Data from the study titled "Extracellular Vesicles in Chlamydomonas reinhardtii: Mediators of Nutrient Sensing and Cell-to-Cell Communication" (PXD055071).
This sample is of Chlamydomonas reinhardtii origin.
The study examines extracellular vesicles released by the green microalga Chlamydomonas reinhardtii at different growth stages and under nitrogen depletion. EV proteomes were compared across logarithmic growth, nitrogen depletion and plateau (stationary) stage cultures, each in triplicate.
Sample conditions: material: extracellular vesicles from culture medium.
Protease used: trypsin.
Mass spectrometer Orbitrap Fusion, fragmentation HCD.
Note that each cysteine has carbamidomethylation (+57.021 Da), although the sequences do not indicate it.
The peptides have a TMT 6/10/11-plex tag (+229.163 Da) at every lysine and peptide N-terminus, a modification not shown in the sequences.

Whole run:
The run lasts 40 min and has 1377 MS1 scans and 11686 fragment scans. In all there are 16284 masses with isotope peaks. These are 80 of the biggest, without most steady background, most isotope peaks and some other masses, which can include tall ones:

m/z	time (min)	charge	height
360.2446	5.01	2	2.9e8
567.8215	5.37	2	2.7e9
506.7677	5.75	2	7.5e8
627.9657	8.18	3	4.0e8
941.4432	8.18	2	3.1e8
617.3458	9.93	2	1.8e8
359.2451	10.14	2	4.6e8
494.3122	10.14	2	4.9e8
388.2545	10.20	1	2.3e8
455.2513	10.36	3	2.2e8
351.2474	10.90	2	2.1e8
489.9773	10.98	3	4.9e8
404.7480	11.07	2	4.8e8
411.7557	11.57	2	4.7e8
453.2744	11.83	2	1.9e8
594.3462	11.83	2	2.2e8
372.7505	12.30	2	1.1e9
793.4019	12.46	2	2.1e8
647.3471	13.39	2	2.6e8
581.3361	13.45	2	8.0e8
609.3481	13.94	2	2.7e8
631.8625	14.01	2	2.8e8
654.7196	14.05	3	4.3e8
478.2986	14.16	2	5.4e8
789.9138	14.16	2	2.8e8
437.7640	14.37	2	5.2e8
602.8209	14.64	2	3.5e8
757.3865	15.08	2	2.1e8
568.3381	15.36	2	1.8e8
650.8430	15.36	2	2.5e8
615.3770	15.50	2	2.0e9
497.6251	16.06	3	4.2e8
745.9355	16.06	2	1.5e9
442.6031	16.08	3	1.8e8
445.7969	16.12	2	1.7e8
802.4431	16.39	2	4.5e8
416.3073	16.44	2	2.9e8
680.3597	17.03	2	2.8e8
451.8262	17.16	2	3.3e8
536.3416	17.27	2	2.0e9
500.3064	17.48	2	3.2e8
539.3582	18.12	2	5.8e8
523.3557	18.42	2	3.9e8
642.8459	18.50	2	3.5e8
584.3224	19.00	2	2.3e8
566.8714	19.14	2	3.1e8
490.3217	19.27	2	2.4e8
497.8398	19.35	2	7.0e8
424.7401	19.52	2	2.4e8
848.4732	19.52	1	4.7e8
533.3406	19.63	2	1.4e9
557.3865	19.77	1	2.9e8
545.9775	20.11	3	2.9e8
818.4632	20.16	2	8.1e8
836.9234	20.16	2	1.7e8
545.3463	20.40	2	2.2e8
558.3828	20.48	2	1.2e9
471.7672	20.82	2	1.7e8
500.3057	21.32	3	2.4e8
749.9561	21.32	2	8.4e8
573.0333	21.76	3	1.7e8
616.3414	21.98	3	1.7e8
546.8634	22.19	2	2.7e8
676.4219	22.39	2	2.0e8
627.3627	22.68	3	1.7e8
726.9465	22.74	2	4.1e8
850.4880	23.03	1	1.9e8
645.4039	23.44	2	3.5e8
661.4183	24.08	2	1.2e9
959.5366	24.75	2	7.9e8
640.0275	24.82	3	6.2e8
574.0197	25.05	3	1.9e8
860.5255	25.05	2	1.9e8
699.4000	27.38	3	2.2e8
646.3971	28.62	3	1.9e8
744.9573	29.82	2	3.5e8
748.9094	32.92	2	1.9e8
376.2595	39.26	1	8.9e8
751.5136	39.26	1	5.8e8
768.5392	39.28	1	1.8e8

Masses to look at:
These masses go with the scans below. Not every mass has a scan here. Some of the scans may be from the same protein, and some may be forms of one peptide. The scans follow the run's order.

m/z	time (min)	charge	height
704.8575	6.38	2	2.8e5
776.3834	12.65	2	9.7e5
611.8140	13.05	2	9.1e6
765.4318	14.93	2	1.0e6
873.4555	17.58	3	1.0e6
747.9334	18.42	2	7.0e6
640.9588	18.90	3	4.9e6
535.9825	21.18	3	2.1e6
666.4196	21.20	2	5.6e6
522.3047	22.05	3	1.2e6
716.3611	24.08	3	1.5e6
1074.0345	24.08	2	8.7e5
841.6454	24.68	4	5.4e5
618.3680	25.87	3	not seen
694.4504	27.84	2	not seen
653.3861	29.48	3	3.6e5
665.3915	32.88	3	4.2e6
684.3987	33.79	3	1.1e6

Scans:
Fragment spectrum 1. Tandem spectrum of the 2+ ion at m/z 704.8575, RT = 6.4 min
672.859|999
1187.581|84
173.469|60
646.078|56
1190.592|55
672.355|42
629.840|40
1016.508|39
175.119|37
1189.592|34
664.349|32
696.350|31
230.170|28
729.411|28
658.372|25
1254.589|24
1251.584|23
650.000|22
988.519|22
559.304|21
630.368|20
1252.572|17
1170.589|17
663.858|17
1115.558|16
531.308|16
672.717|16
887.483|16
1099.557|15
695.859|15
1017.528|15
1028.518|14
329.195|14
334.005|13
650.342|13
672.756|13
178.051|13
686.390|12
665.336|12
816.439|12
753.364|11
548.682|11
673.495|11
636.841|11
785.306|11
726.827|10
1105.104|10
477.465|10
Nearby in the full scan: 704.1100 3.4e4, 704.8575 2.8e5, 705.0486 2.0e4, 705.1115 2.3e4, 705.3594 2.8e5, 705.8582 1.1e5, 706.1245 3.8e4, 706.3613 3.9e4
Shortlist: {"SGGQVASAEM(ox)AR": "probable"}
From: J domain-containing protein (CHLRE_06g260350v5, A0A2K3DMQ4)
Peak annotations: 175.119 = y1 | 230.170 = intact tag | 329.195 = y3-CH4SO | 531.308 = a4 | 559.304 = b4 | 658.372 = b5 | 672.859 = parent-CH4SO 2+ | 695.859 = parent-H2O 2+ | 696.350 = parent-NH3 2+ | 729.411 = b6 | 816.439 = b7 | 887.483 = b8 | 1016.508 = b9 | 1028.518 = y11-CH4SO | 1099.557 = b10-CH4SO | 1170.589 = b11-CH4SO

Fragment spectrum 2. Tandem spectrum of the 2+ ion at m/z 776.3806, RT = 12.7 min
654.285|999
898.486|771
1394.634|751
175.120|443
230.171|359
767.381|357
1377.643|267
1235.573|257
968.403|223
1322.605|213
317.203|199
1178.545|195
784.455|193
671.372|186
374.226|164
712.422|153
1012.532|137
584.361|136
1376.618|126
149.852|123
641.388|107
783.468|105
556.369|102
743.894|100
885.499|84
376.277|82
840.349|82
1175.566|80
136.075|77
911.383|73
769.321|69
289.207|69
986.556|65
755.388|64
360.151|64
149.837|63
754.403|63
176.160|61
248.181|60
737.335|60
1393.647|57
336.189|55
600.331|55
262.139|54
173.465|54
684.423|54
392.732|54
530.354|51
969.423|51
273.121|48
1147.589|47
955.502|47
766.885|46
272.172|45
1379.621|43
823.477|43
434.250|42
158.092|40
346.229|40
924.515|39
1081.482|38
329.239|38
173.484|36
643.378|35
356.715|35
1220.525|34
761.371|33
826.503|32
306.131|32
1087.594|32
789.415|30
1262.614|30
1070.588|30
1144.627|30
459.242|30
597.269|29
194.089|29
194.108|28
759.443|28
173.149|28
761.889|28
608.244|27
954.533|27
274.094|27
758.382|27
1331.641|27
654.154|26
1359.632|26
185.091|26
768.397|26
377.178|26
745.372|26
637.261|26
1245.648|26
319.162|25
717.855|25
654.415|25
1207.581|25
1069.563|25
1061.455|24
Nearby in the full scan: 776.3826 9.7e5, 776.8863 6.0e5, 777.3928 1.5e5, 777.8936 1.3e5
Shortlist: {"SGPLGAADGGYSDR": "probable"}
From: Serine aminopeptidase S33 domain-containing protein (CHLRE_17g718600v5, A0A2K3CQ50)
Peak annotations: 136.075 = imm Y | 158.092 = y1-NH3 | 175.120 = y1 | 230.171 = intact tag | 273.121 = y2-NH3 | 289.207 = a1 | 317.203 = b1 | 346.229 = a2 | 360.151 = y3-NH3 | 374.226 = b2 | 377.178 = y3 | 556.369 = a4 | 584.361 = b4 | 597.269 = y5 | 637.261 = y6-NH3 | 641.388 = b5 | 654.285 = y6 | 684.423 = a6 | 712.422 = b6 | 767.381 = parent-H2O 2+ | 769.321 = y7 | 783.468 = b7 | 840.349 = y8 | 898.486 = b8 | 911.383 = y9 | 955.502 = b9 | 968.403 = y10 | 1012.532 = b10 | 1081.482 = y11 | 1147.589 = a11 | 1175.566 = b11 | 1178.545 = y12 | 1235.573 = y13 | 1262.614 = b12 | 1359.632 = b13-H2O | 1377.643 = b13

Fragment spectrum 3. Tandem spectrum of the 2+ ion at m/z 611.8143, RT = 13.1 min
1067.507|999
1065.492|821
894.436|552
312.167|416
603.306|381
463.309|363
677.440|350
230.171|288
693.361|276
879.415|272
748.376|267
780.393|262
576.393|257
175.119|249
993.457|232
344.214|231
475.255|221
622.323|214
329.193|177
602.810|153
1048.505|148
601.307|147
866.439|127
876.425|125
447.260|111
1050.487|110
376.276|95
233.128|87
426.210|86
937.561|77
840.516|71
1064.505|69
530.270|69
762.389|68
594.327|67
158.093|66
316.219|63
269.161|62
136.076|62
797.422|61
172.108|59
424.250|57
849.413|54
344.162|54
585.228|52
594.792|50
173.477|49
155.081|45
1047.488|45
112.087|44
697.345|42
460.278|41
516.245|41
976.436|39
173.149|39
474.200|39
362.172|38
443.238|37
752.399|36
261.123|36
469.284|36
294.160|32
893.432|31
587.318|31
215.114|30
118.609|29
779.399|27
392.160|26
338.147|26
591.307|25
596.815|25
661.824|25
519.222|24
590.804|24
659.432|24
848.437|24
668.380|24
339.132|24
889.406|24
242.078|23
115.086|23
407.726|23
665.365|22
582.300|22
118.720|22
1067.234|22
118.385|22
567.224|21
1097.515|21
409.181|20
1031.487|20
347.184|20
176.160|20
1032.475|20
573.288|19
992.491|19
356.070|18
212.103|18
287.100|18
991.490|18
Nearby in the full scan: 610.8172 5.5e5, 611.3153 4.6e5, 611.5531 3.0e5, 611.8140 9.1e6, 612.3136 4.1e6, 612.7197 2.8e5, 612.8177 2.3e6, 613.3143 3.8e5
Shortlist: {"NMFASNPGR": "secure"}
From: Flagellar associated protein (CHLRE_02g081050v5, A0A2K3E0J7)
Peak annotations: 112.087 = imm R-NH3 | 155.081 = internal PG | 158.093 = y1-NH3 | 175.119 = y1 | 212.103 = internal NP | 215.114 = y2-NH3 | 230.171 = intact tag | 312.167 = y3-NH3 | 316.219 = a1 | 329.193 = y3 | 344.214 = b1 | 426.210 = y4-NH3 | 443.238 = y4 | 447.260 = a2 | 475.255 = b2 | 530.270 = y5 | 594.327 = a3 | 601.307 = y6 | 602.810 = parent-H2O 2+ | 603.306 = parent-NH3 2+ | 622.323 = b3 | 665.365 = a4 | 693.361 = b4 | 748.376 = y7 | 752.399 = a5 | 762.389 = b5-H2O | 780.393 = b5 | 866.439 = a6 | 876.425 = b6-H2O | 879.415 = y8 | 894.436 = b6 | 991.490 = b7 | 992.491 = b7 isotope | 1031.487 = b8-NH3 | 1048.505 = b8

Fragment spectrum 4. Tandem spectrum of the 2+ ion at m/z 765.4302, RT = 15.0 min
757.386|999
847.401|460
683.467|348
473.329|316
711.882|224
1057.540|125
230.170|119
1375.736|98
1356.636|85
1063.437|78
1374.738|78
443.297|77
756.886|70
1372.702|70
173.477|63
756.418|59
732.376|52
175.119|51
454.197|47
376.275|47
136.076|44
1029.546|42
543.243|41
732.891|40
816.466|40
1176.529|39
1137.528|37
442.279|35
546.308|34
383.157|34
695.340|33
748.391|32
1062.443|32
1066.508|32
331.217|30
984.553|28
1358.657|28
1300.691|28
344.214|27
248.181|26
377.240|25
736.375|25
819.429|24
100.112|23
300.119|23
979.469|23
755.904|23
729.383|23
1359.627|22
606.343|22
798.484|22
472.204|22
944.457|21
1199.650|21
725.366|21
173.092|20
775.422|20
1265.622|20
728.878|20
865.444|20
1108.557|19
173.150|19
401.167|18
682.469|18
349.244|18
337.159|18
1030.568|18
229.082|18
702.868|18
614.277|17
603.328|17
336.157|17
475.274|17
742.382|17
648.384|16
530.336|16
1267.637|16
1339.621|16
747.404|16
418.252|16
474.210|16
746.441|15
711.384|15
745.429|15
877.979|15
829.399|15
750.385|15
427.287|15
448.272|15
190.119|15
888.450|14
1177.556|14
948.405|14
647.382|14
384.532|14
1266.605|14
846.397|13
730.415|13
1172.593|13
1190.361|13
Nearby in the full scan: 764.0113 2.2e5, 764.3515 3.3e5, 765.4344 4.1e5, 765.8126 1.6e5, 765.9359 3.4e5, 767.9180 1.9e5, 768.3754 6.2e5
Shortlist: {"TSGAGEDPLPK": "secure"}
From: WW domain-containing protein (CHLRE_10g421950v5, A0A2K3D995)
Peak annotations: 230.170 = intact tag | 331.217 = b1 | 376.275 = y1 | 418.252 = b2 | 473.329 = y2 | 475.274 = b3 | 546.308 = b4 | 603.328 = b5 | 683.467 = y4 | 732.376 = b6 | 756.418 = parent-H2O 2+ | 798.484 = y5 | 829.399 = b7-H2O | 847.401 = b7 | 944.457 = b8 | 984.553 = y7 | 1029.546 = a9 | 1057.540 = b9 | 1199.650 = y10

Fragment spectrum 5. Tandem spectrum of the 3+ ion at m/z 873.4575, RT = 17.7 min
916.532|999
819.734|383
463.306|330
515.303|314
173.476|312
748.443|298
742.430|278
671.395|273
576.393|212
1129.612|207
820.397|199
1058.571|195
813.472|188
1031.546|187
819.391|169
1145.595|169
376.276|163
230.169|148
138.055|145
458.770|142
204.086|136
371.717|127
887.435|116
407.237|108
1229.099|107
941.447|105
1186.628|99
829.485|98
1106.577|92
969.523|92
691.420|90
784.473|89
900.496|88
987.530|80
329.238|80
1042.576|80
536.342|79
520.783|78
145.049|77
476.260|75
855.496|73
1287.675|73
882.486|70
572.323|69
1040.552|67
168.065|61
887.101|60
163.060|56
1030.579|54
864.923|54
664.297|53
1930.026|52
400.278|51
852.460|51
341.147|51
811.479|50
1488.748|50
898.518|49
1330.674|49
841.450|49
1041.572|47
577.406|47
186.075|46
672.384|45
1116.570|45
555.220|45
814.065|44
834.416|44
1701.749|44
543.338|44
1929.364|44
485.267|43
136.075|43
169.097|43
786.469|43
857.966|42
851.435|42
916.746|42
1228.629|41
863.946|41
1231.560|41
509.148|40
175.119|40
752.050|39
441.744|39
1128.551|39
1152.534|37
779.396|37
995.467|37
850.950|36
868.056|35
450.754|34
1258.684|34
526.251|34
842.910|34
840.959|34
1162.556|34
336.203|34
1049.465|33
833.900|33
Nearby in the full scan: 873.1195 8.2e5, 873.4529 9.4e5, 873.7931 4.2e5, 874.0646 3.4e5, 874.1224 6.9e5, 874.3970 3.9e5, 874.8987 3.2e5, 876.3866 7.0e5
Shortlist: {"VAN(deam)GVAASSAAGTGQNDPAGDISK with an M+1 precursor": "probable"}
From: Glucose-1-phosphate adenylyltransferase (STA6, Q9LLL6)
Peak annotations: 169.097 = internal PA | 230.169 = intact tag | 329.238 = b1 | 341.147 = internal DPAG | 376.276 = y1 | 400.278 = b2 | 458.770 = y7 2+ | 463.306 = y2 | 515.303 = b3 | 572.323 = b4 | 576.393 = y3 | 671.395 = b5 | 691.420 = y4 | 742.430 = b6 | 748.443 = y5 | 813.472 = b7 | 882.486 = b8-H2O | 898.518 = y7-H2O | 900.496 = b8 | 916.532 = y7 | 969.523 = b9-H2O | 987.530 = b9 | 1030.579 = a10 | 1031.546 = y8 | 1040.552 = b10-H2O | 1058.571 = b10 | 1129.612 = b11 | 1145.595 = y9 | 1186.628 = b12 | 1287.675 = b13 | 1330.674 = y11 | 1488.748 = y13

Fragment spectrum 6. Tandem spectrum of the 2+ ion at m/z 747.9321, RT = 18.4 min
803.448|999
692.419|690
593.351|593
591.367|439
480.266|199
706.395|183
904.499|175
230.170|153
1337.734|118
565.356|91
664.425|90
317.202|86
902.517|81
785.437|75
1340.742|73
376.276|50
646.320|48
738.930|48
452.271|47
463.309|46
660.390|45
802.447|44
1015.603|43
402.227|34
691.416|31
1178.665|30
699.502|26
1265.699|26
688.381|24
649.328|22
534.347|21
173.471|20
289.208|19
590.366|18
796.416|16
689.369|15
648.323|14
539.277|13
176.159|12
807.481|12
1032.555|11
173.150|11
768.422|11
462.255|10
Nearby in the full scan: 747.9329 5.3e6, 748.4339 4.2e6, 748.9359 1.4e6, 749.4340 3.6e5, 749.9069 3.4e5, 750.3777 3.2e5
Shortlist: not identified

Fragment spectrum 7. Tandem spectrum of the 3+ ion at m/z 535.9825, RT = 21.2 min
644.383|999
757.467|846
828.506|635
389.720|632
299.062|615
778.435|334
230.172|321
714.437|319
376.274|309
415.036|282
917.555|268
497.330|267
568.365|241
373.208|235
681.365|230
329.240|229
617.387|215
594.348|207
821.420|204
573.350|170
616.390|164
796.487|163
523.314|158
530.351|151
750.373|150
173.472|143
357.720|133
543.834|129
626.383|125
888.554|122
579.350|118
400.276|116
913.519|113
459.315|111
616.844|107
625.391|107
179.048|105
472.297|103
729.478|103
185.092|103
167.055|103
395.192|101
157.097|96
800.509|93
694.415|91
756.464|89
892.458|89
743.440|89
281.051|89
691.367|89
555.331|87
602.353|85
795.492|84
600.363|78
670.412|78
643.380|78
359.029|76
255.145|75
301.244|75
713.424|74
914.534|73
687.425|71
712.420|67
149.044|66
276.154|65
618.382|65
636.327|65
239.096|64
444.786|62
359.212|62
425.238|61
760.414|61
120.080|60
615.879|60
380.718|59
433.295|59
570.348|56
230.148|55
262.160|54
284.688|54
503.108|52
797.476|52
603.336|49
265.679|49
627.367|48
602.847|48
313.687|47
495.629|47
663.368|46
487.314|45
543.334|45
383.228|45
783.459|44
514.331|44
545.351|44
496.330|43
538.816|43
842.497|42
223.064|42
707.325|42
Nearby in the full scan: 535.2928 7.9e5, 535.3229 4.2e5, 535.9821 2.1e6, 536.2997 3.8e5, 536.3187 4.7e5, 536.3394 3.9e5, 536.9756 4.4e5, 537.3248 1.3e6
Shortlist: {"EITALAPSAM(ox)K": "secure"}
From: Actin (P53498)
Peak annotations: 230.172 = intact tag | 262.160 = y2 2+ | 357.720 = y5-CH4SO 2+ | 359.212 = b1 | 376.274 = y1 | 380.718 = y5-H2O 2+ | 389.720 = y5 2+ | 425.238 = y6 2+ | 459.315 = y2-CH4SO | 472.297 = b2 | 523.314 = y2 | 530.351 = y3-CH4SO | 545.351 = a3 | 555.331 = b3-H2O | 573.350 = b3 | 594.348 = y3 | 616.390 = a4 | 617.387 = y4-CH4SO | 644.383 = b4 | 663.368 = y4-H2O | 714.437 = y5-CH4SO | 757.467 = b5 | 760.414 = y5-H2O | 778.435 = y5 | 800.509 = a6 | 828.506 = b6

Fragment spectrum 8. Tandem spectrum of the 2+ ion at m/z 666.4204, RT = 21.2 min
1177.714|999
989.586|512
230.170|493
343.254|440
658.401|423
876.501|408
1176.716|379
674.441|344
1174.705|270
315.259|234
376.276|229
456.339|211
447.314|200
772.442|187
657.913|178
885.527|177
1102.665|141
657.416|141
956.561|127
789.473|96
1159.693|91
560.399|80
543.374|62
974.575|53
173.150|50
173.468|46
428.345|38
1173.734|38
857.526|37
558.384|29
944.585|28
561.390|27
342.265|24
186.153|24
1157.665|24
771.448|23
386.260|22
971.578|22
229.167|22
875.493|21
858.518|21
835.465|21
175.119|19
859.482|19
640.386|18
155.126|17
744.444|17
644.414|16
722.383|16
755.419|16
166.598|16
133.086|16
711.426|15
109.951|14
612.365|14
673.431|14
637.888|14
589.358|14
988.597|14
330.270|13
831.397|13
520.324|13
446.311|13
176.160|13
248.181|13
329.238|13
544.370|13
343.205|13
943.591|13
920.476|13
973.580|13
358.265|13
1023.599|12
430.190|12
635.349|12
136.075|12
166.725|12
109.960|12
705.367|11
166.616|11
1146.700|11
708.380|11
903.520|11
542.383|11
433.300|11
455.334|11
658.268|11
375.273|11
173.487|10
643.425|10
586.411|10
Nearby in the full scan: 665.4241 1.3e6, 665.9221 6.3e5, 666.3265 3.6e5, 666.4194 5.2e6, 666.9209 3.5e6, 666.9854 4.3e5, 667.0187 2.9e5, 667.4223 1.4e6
Shortlist: {"IISDNIAK": "secure"}
From: Pherophorin domain-containing protein (CHLRE_09g394991v5, A0A2K3DEG7)
Peak annotations: 230.170 = intact tag | 315.259 = a1 | 343.254 = b1 | 358.265 = y1-H2O | 376.276 = y1 | 428.345 = a2 | 447.314 = y2 | 456.339 = b2 | 543.374 = b3 | 560.399 = y3 | 640.386 = b4-H2O | 657.416 = parent-H2O 2+ | 657.913 = parent-NH3 2+ | 658.401 = b4 | 674.441 = y4 | 744.444 = a5 | 755.419 = b5-NH3 | 772.442 = b5 | 789.473 = y5 | 857.526 = a6 | 859.482 = y6-NH3 | 876.501 = y6 | 885.527 = b6 | 956.561 = b7 | 971.578 = y7-H2O | 989.586 = y7

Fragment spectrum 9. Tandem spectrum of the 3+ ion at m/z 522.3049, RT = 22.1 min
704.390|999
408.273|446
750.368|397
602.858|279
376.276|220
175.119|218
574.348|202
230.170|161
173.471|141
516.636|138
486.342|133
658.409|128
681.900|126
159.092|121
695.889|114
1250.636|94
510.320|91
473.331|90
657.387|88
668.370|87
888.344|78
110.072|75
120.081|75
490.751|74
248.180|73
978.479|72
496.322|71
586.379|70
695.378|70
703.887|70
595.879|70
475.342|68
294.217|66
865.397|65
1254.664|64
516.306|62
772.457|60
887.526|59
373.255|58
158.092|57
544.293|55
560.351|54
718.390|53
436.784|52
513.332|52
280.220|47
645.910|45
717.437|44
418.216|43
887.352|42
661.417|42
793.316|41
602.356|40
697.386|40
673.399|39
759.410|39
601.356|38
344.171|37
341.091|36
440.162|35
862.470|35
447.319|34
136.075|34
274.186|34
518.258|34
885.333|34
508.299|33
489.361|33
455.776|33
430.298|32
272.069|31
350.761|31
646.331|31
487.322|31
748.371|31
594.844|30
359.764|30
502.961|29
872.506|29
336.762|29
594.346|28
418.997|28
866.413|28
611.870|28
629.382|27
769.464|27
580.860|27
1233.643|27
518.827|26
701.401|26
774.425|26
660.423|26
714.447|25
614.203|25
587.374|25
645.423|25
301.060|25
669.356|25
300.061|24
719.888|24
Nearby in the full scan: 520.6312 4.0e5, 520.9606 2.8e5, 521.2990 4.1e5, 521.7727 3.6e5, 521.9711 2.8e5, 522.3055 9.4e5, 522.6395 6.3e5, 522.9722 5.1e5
Shortlist: {"KLDGFQGWR": "secure"}
From: Uncharacterized protein (CHLRE_09g408200v5, A8J4I2)
Peak annotations: 120.081 = imm F | 158.092 = y1-NH3 | 159.092 = imm W | 175.119 = y1 | 230.170 = intact tag | 294.217 = b1 2+ | 344.171 = y2-NH3 | 350.761 = b2 2+ | 408.273 = b3 2+ | 418.216 = y3 | 436.784 = b4 2+ | 510.320 = b5 2+ | 516.306 = parent-H2O 3+ | 574.348 = b6 2+ | 594.346 = b7-NH3 2+ | 594.844 = b7-NH3 2+ isotope | 602.858 = b7 2+ | 750.368 = y6 | 865.397 = y7 | 978.479 = y8

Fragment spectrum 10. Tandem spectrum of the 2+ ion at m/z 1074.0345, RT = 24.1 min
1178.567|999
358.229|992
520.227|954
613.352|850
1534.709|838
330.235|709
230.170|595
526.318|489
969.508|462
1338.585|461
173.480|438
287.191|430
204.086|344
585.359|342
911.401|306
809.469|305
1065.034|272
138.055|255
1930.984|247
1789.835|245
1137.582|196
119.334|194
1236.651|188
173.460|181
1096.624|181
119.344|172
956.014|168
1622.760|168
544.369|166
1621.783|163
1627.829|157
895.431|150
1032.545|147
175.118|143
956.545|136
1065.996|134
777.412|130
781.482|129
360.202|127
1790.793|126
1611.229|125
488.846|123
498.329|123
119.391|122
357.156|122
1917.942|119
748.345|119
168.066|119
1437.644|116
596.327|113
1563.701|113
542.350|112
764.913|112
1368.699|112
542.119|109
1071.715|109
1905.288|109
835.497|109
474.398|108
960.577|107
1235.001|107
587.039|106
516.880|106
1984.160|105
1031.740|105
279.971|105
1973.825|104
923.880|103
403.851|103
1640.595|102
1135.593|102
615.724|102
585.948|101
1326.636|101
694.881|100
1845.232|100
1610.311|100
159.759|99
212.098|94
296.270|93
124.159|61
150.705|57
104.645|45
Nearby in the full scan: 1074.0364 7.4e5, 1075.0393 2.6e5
Shortlist: {"GAPASPVCPAVYLDCQGR": "secure"}
From: Flagellar associated protein (CHLRE_02g081050v5, A0A2K3E0J7)
Peak annotations: 175.118 = y1 | 230.170 = intact tag | 287.191 = b1 | 330.235 = a2 | 357.156 = internal PVC | 358.229 = b2 | 360.202 = y3 | 520.227 = y4 | 526.318 = b4 | 613.352 = b5 | 748.345 = y6 | 809.469 = b7 | 895.431 = y16 2+ | 911.401 = y7 | 969.508 = b8 | 1065.034 = parent-H2O 2+ | 1137.582 = b10 | 1178.567 = y10 | 1236.651 = b11 | 1338.585 = y11 | 1437.644 = y12 | 1534.709 = y13 | 1627.829 = b14 | 1789.835 = y16

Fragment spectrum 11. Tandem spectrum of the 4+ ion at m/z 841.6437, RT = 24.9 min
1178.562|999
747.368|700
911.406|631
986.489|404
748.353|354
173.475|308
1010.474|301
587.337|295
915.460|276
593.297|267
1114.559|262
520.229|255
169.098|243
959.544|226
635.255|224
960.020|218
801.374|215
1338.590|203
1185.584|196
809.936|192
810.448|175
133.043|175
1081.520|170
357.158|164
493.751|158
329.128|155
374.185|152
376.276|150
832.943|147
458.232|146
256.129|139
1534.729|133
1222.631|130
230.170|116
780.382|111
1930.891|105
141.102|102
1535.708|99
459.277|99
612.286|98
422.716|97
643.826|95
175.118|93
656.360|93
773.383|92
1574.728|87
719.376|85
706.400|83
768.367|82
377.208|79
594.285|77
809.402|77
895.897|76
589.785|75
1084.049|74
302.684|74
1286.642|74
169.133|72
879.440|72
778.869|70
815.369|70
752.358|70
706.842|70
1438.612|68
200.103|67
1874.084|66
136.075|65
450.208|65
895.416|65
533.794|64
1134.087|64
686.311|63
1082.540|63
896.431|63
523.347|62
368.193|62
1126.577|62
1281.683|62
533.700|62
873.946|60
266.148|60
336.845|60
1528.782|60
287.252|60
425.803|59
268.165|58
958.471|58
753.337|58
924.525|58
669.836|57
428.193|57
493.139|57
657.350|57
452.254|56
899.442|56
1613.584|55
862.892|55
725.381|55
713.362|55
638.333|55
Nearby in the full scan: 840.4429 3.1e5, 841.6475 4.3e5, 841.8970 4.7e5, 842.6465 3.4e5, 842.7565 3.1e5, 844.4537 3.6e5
Relative to scan 10, this peptide measures about 1216.49 Da heavier. The peaks in common include that scan's y1, y4, y6, y7, y10, y11, y13 and y16 2+. Shifted by that mass: scan 10's b2 to 1574.728 (b14 here).
Shortlist: {"SAAQCPAAQATCGAPASPVCPAVYLDCQGR": "secure"}
From: Flagellar associated protein (CHLRE_02g081050v5, A0A2K3E0J7)
Peak annotations: 133.043 = imm C(cam) | 136.075 = imm Y | 141.102 = internal PA-CO | 169.098 = internal PA | 175.118 = y1 | 200.103 = internal AQ | 230.170 = intact tag | 256.129 = internal PAS | 268.165 = internal PAV | 329.128 = internal CPA | 357.158 = internal PVC | 368.193 = internal PAAQ | 428.193 = internal VCPA | 452.254 = internal PASPV | 459.277 = b3 | 520.229 = y4 | 587.337 = b4 | 589.785 = y10 2+ | 612.286 = internal PASPVC | 635.255 = y5 | 719.376 = a5 | 747.368 = b5 | 748.353 = y6 | 895.416 = y16 2+ | 911.406 = y7 | 915.460 = b7 | 986.489 = b8 | 1010.474 = y8 | 1081.520 = y9 | 1114.559 = b9 | 1178.562 = y10 | 1185.584 = b10 | 1286.642 = b11 | 1338.590 = y11 | 1534.729 = y13 | 1574.728 = b14

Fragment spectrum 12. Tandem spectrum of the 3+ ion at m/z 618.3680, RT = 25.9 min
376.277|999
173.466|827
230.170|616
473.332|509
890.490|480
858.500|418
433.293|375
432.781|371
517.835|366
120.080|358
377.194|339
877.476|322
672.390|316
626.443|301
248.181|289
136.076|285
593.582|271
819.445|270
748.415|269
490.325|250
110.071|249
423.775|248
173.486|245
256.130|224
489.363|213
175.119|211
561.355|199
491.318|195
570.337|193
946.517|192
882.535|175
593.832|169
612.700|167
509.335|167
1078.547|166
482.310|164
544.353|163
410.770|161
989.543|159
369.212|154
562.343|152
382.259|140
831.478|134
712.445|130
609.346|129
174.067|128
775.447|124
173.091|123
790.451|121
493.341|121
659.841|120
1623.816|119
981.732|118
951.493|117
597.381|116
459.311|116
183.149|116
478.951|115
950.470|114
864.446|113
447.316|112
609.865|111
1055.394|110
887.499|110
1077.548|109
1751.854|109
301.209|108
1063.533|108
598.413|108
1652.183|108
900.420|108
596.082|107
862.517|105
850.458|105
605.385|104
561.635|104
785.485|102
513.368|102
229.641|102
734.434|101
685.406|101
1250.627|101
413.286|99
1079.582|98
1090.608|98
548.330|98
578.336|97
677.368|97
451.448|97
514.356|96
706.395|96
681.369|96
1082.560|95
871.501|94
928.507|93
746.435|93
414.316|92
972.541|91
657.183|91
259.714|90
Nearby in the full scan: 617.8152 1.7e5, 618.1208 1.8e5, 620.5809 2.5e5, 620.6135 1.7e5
Shortlist: {"LGLLHTVAAEGGEK": "secure"}
From: WW domain-containing protein (CHLRE_10g421950v5, A0A2K3D995)
Peak annotations: 110.071 = imm H | 230.170 = intact tag | 376.277 = y1 | 382.259 = b5 2+ | 423.775 = b6-H2O 2+ | 432.781 = b6 2+ | 482.310 = b7 2+ | 513.368 = b3 | 517.835 = b8 2+ | 544.353 = b9-H2O 2+ | 562.343 = y3 | 612.700 = parent-NH3 3+ | 626.443 = b4 | 748.415 = y5 | 819.445 = y6 | 890.490 = y7 | 972.541 = y8-NH3 | 989.543 = y8 | 1090.608 = y9

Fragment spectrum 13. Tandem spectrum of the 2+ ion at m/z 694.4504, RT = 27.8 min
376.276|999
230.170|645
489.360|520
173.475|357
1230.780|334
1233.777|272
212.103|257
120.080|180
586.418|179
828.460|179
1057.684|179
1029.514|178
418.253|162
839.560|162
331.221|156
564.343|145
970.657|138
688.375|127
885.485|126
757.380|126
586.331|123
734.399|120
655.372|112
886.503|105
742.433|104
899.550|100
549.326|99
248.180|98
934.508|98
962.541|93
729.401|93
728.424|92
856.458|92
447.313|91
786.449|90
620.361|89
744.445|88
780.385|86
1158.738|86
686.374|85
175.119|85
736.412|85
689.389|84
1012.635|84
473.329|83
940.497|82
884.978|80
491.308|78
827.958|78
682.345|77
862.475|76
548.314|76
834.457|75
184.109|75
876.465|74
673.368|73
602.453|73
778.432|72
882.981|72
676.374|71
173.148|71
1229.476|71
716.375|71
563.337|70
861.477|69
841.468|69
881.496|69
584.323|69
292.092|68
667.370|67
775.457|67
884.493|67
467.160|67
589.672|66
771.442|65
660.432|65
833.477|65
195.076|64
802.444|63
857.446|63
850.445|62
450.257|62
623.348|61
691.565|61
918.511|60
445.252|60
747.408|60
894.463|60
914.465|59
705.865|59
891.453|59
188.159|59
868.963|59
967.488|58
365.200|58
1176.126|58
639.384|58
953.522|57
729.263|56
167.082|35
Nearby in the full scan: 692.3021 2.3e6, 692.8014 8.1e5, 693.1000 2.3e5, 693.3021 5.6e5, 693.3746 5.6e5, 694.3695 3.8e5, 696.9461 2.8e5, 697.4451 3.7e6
Shortlist: {"TSPASILLK": "secure"}
From: Large ribosomal subunit protein uL11c (CHLRE_10g423650v5, A8ICE4)
Peak annotations: 230.170 = intact tag | 331.221 = b1 | 376.276 = y1 | 418.253 = b2 | 489.360 = y2 | 586.331 = b4 | 602.453 = y3 | 655.372 = b5-H2O | 673.368 = b5 | 786.449 = b6 | 899.550 = b7 | 970.657 = y7 | 1012.635 = b8 | 1057.684 = y8

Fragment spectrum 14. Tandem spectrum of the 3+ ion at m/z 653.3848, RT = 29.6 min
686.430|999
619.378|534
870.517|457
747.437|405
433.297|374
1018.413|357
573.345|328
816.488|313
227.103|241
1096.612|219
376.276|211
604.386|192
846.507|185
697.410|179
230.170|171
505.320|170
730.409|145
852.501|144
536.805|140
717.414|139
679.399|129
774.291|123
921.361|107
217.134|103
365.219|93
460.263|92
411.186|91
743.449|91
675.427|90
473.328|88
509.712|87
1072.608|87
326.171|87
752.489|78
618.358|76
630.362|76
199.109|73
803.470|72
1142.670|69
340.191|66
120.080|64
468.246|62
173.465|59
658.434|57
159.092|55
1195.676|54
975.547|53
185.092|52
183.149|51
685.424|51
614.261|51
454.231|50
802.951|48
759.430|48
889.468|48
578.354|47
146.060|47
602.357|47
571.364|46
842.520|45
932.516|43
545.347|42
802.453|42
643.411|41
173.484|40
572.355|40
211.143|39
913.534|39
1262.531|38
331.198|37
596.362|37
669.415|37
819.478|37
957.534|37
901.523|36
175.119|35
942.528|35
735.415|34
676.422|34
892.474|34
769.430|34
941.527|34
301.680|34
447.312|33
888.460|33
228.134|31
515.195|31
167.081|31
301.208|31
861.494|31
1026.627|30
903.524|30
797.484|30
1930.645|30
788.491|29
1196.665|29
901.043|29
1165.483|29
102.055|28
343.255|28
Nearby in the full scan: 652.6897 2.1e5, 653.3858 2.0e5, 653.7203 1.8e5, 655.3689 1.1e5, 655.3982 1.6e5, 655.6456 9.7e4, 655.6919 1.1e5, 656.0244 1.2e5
Shortlist: {"M(ox)LQVVPLEQAVEK": "probable"}
From: WW domain-containing protein (CHLRE_10g421950v5, A0A2K3D995)
Peak annotations: 102.055 = imm E | 230.170 = intact tag | 376.276 = y1 | 505.320 = y2 | 604.386 = y3 | 618.358 = b3 | 675.427 = y4 | 717.414 = b4 | 752.489 = b5-CH4SO | 788.491 = a5 | 803.470 = y5 | 816.488 = b5 | 913.534 = b6 | 932.516 = y6 | 1026.627 = b7 | 1142.670 = y8

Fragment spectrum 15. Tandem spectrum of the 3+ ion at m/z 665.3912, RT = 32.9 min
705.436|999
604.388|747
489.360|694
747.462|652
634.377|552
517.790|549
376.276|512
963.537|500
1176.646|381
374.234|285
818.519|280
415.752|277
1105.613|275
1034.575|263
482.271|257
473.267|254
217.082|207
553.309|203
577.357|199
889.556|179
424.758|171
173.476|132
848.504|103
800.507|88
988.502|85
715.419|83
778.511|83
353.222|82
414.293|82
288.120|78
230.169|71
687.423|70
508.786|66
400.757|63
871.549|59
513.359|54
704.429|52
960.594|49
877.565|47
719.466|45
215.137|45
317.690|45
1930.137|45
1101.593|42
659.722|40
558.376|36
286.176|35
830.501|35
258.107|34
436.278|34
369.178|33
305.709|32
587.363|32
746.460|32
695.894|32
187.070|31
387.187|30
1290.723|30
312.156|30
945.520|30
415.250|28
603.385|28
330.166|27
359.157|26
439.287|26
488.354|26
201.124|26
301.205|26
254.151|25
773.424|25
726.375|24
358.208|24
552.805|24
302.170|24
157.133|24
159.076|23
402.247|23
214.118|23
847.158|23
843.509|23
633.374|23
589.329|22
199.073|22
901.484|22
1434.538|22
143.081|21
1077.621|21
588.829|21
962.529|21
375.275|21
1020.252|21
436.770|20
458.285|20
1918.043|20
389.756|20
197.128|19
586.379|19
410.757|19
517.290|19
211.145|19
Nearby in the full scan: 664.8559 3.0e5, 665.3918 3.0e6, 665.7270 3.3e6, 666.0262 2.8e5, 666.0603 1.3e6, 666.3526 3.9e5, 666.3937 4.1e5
Shortlist: {"ALYGLTDAAALTDLK": "secure"}
From: Flagellar associated protein (CHLRE_02g081050v5, A0A2K3E0J7)
Peak annotations: 143.081 = internal AA | 159.076 = internal DA-CO | 187.070 = internal DA | 197.128 = internal LT-H2O | 199.073 = internal TD-H2O | 214.118 = internal AAA | 215.137 = internal LT | 217.082 = internal TD | 230.169 = intact tag | 258.107 = internal DAA | 286.176 = internal ALT | 288.120 = internal TDA | 301.205 = b1 | 312.156 = internal LTD-H2O | 330.166 = internal LTD | 353.222 = y4 2+ | 359.157 = internal TDAA | 376.276 = y1 | 387.187 = internal GLTD | 400.757 = y5-H2O 2+ | 414.293 = b2 | 436.278 = y6-H2O 2+ | 436.770 = y6-NH3 2+ | 489.360 = y2 | 577.357 = b3 | 586.379 = y3-H2O | 587.363 = y3-NH3 | 604.388 = y3 | 634.377 = b4 | 659.722 = parent-NH3 3+ | 687.423 = y4-H2O | 705.436 = y4 | 719.466 = a5 | 747.462 = b5 | 800.507 = y5-H2O | 818.519 = y5 | 830.501 = b6-H2O | 848.504 = b6 | 871.549 = y6-H2O | 889.556 = y6 | 945.520 = b7-H2O | 960.594 = y7 | 963.537 = b7 | 1034.575 = b8 | 1077.621 = a9 | 1105.613 = b9 | 1176.646 = b10

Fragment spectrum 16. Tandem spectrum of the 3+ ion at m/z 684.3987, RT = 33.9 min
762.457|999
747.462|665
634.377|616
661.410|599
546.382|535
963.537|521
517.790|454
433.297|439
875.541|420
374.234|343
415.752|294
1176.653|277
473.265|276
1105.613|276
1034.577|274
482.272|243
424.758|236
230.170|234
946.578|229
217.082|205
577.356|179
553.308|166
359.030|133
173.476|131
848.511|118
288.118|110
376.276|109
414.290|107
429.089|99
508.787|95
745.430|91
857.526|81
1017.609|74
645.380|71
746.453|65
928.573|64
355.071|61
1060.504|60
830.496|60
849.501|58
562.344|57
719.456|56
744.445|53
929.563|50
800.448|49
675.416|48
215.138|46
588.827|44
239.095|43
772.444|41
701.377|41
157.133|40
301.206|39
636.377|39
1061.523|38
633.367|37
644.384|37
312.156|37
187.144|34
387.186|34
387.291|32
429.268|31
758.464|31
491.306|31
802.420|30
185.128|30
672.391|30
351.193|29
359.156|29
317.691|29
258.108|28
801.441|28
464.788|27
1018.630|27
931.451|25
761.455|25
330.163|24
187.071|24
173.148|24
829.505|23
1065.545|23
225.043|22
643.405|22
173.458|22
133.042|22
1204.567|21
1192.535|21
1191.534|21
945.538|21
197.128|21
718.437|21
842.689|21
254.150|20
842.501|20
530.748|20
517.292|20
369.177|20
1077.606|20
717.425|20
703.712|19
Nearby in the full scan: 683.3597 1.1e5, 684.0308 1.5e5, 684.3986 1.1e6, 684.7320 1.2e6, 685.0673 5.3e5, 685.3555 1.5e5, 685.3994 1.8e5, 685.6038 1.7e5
Shortlist: no confident match

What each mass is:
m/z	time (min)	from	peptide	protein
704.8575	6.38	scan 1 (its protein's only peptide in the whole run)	SGGQVASAEM(ox)AR	J domain-containing protein (A0A2K3DMQ4) (rests on one peptide)
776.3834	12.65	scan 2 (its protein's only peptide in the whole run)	SGPLGAADGGYSDR	Serine aminopeptidase S33 domain-containing protein (A0A2K3CQ50) (rests on one peptide)
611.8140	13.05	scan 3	NMFASNPGR	Flagellar associated protein (A0A2K3E0J7)
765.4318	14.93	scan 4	TSGAGEDPLPK	WW domain-containing protein (A0A2K3D995)
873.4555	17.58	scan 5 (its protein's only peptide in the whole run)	VAN(deam)GVAASSAAGTGQNDPAGDISK with an M+1 precursor	STA6 (rests on one peptide)
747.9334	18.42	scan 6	unknown	-
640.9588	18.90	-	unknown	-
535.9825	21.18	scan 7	EITALAPSAM(ox)K	Actin (P53498)
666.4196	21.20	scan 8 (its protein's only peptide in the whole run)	IISDNIAK	Pherophorin domain-containing protein (A0A2K3DEG7) (rests on one peptide)
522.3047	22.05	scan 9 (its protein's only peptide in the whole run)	KLDGFQGWR	Uncharacterized protein (A8J4I2) (rests on one peptide)
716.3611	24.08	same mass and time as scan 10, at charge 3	GAPASPVCPAVYLDCQGR	Flagellar associated protein (A0A2K3E0J7)
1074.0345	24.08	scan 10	GAPASPVCPAVYLDCQGR	Flagellar associated protein (A0A2K3E0J7)
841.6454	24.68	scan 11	SAAQCPAAQATCGAPASPVCPAVYLDCQGR	Flagellar associated protein (A0A2K3E0J7)
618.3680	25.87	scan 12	LGLLHTVAAEGGEK	WW domain-containing protein (A0A2K3D995)
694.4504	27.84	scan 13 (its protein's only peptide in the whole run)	TSPASILLK	Large ribosomal subunit protein uL11c (A8ICE4) (rests on one peptide)
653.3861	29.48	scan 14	M(ox)LQVVPLEQAVEK	WW domain-containing protein (A0A2K3D995)
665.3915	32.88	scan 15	ALYGLTDAAALTDLK	Flagellar associated protein (A0A2K3E0J7)
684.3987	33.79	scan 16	unknown	-

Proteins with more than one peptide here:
- Scans 3, 10, 11 and 15: 4 peptides of Flagellar associated protein (CHLRE_02g081050v5, A0A2K3E0J7). These scans cover residues 358-372, 432-440 and 445-474 of its 529 residues.
- Scans 4, 12 and 14: 3 peptides of WW domain-containing protein (CHLRE_10g421950v5, A0A2K3D995). These scans cover residues 12-22 and 627-653 of its 755 residues.